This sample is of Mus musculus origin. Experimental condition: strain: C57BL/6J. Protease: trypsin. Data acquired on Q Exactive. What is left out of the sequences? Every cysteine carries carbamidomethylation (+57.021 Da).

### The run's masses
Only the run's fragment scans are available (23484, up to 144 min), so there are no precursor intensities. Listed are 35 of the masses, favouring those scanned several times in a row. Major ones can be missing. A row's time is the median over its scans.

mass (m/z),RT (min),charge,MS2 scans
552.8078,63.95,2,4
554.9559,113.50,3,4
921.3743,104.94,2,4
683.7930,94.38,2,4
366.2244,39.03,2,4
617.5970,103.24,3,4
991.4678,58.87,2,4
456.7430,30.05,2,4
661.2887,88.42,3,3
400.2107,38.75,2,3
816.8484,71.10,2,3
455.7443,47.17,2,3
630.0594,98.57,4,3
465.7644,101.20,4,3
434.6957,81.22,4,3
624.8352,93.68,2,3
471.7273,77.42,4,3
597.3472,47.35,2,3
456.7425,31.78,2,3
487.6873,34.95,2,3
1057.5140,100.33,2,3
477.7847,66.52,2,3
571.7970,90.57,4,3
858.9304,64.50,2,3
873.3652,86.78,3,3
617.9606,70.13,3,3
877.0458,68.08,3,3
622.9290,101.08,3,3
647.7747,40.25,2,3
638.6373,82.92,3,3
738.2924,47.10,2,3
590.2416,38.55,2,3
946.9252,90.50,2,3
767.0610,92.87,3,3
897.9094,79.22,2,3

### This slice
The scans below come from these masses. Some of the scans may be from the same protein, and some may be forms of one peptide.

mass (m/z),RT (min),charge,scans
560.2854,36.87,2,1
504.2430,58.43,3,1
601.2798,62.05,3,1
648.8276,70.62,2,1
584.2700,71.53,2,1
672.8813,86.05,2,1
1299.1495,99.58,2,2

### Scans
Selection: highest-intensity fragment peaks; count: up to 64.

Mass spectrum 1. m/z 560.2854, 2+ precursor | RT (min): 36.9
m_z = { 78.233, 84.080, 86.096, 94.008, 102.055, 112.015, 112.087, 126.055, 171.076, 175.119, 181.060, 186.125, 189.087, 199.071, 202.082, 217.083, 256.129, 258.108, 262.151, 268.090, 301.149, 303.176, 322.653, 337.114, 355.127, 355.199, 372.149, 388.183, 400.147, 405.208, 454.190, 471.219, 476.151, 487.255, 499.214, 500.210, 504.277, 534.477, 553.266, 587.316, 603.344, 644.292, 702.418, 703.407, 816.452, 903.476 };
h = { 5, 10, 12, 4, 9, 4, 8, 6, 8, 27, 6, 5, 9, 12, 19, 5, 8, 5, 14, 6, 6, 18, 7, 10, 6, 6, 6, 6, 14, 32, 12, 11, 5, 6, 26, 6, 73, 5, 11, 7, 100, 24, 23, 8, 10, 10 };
Marked peaks: 175.119 y1+ +R, 405.208 y3+ +TE, 504.277 y4+ +V, 603.344 y5+ +V, 702.418 y6+ +V, 816.452 y7+ +N, 903.476 y8+ +S, 217.083 b2+ +ES, 388.183 y3-NH3+, 487.255 y4-NH3+, 199.071 b2-H2O+, 400.147 b4-H2O+, 499.214 b5-H2O+, 102.055 a1+, 189.087 a2+, 202.082 internal SN, 301.149 internal SNV, 112.087 immonium R-NH3
Leading candidate: ESSNVVVTER (prob. 0.99)
From: Desmoglein-1 (DSG1, Q02413, Homo sapiens), a common contaminant

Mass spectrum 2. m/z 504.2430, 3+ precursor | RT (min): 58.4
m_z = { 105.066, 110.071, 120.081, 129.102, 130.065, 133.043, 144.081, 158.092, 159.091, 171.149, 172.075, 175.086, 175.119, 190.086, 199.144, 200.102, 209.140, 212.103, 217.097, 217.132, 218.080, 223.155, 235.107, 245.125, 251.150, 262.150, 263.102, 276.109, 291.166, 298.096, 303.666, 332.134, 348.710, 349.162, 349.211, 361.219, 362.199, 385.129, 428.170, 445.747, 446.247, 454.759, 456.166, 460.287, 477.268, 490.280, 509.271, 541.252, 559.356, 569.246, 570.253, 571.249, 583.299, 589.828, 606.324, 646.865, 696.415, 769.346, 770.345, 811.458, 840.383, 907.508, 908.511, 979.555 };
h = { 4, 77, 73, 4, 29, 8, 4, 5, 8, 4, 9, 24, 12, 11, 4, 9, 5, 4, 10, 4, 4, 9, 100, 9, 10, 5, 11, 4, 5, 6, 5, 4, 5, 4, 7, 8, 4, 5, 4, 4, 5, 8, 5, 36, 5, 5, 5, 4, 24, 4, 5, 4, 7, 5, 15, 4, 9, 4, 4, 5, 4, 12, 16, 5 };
Marked peaks: 291.166 y3+ +SGK, 362.199 y4+ +A, 509.271 y5+ +F, 606.324 y6+ +P, 303.666 y6++, 129.102 y1-H2O+, 120.081 immonium F, 159.091 immonium W
Leading candidate: KTSEGSWEPFASGK (prob. 0.90)
From: Transthyretin (Ttr, P07309)
Further peaks fit a co-eluting peptide: DFASCHLAQAPNHVVVSR [z=4] - 175.119 y1+, 262.150 y2+, 263.102 b2+, 361.219 y3+, 460.287 y4+, 559.356 y5+, 696.415 y6+, 907.508 y8+

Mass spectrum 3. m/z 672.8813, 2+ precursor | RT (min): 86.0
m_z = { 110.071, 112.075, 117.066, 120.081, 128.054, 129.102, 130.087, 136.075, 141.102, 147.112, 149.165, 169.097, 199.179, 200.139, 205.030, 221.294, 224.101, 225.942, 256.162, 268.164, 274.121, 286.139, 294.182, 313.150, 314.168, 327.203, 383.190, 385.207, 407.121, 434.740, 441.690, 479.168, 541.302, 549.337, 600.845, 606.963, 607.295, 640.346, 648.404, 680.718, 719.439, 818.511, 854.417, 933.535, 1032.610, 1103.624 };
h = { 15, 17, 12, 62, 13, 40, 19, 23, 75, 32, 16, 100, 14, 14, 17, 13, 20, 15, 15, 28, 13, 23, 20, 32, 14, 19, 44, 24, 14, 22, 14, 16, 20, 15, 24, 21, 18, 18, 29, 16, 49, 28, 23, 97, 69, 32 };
Marked peaks: 147.112 y1+ +K, 294.182 y2+ +F, 549.337 y4+ +K[+27.9949]V, 648.404 y5+ +V, 719.439 y6+ +A, 818.511 y7+ +V, 933.535 y8+ +D, 1032.610 y9+ +V, 1103.624 y10+ +A, 600.845 y11++ +P, 313.150 b4+, 129.102 y1-H2O+, 130.087 y1-NH3+, 224.101 b3-H2O+, 117.066 a2+, 141.102 internal PA-CO, 169.097 internal PA, 256.162 internal VK[+27.9949], 268.164 internal PAV, 286.139 internal AVD, 314.168 internal VDV, 327.203 internal AVK[+27.9949], 383.190 internal PAVD, 385.207 internal AVDV, 120.081 immonium F
Leading candidate: GSPAVDVAVK[+27.9949]VFK (prob. 0.90)
From: Transthyretin (Ttr, P07309)

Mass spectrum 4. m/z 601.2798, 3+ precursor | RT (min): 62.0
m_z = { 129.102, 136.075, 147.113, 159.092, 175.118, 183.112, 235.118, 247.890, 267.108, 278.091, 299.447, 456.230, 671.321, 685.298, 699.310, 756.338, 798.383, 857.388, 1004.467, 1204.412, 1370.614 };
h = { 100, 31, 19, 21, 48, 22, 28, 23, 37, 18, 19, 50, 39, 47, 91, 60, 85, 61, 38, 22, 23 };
Marked peaks: 175.118 y1+ +R, 456.230 y4+ +SGH, 685.298 y6+ +ND, 756.338 y7+ +A, 857.388 y8+ +T, 1004.467 y9+ +F, 267.108 b2+ +HE, 699.310 b6+, 798.383 b7+ +V
Leading candidate: HEFADVVFTANDSGHR (prob. 0.99)
From: Transthyretin (Ttr, P07309)

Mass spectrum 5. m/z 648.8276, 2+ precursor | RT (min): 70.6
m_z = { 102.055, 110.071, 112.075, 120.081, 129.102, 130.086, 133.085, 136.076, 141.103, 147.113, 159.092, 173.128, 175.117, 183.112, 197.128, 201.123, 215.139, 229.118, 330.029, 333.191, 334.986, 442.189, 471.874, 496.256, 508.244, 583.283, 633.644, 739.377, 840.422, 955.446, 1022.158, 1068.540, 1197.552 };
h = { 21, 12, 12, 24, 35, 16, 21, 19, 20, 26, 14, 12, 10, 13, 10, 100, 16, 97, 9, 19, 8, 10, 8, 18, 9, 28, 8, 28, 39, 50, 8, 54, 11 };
Marked peaks: 147.113 y1+ +K, 333.191 y2+ +W, 496.256 y3+ +Y, 583.283 y4+ +S, 739.377 y5+ +K[+27.9949], 840.422 y6+ +T, 955.446 y7+ +D, 1068.540 y8+ +L, 229.118 b2+ +VE, 129.102 y1-H2O+, 130.086 y1-NH3+, 201.123 a2+, 102.055 immonium E, 136.076 immonium Y, 159.092 immonium W
Leading candidate: VELDTK[+27.9949]SYWK (prob. 0.90)
From: Transthyretin (Ttr, P07309)

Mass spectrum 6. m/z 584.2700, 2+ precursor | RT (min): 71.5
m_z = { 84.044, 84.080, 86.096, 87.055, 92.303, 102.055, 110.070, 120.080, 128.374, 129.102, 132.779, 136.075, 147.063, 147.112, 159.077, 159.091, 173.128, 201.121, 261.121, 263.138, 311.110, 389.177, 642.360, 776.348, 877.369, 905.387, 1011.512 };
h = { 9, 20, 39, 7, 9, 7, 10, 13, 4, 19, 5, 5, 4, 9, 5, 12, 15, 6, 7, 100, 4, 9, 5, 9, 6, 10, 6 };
Marked peaks: 263.138 y2+ +PF, 776.348 b7+, 905.387 b8+ +E, 84.044 immonium E-H2O, 84.080 immonium K-NH3, 102.055 immonium E, 120.080 immonium F, 159.091 immonium W
Leading candidate: KTSEGSWEPF (prob. 0.55)
From: Transthyretin (Ttr, P07309), if the peptide is right

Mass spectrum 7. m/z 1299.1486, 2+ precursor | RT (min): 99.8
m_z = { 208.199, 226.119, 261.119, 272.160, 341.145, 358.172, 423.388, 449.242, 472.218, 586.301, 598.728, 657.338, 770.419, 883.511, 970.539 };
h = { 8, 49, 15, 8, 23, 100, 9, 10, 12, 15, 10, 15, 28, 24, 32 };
Marked peaks: 261.119 y2+ +QN, 358.172 y3+ +P, 472.218 y4+ +N, 586.301 b5+, 657.338 b6+ +A, 770.419 b7+ +L, 883.511 b8+ +L, 970.539 b9+ +S, 341.145 y3-NH3+, 226.119 internal PQ, 272.160 internal TAV, 449.242 internal YTIA
Leading candidate: HYTIAALLSPYSYSTTAVVSNPQN (prob. 0.90)
From: Transthyretin (Ttr, P07309)

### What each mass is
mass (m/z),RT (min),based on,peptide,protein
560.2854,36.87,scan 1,ESSNVVVTER,"DSG1 of Homo sapiens, a contaminant"
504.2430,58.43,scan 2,KTSEGSWEPFASGK,Ttr
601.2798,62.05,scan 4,HEFADVVFTANDSGHR,Ttr
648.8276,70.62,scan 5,VELDTK[+27.9949]SYWK,Ttr
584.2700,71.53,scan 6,KTSEGSWEPF (uncertain),"Ttr, if the peptide is right"
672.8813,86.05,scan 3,GSPAVDVAVK[+27.9949]VFK,Ttr
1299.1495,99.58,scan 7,HYTIAALLSPYSYSTTAVVSNPQN,Ttr

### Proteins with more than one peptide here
- Scans 2, 3, 4, 5 and 7: 5 peptides of Transthyretin (Ttr, P07309). These scans cover residues 42-68, 91-100 and 108-147 of its 147 residues. Scan 6 may belong here too.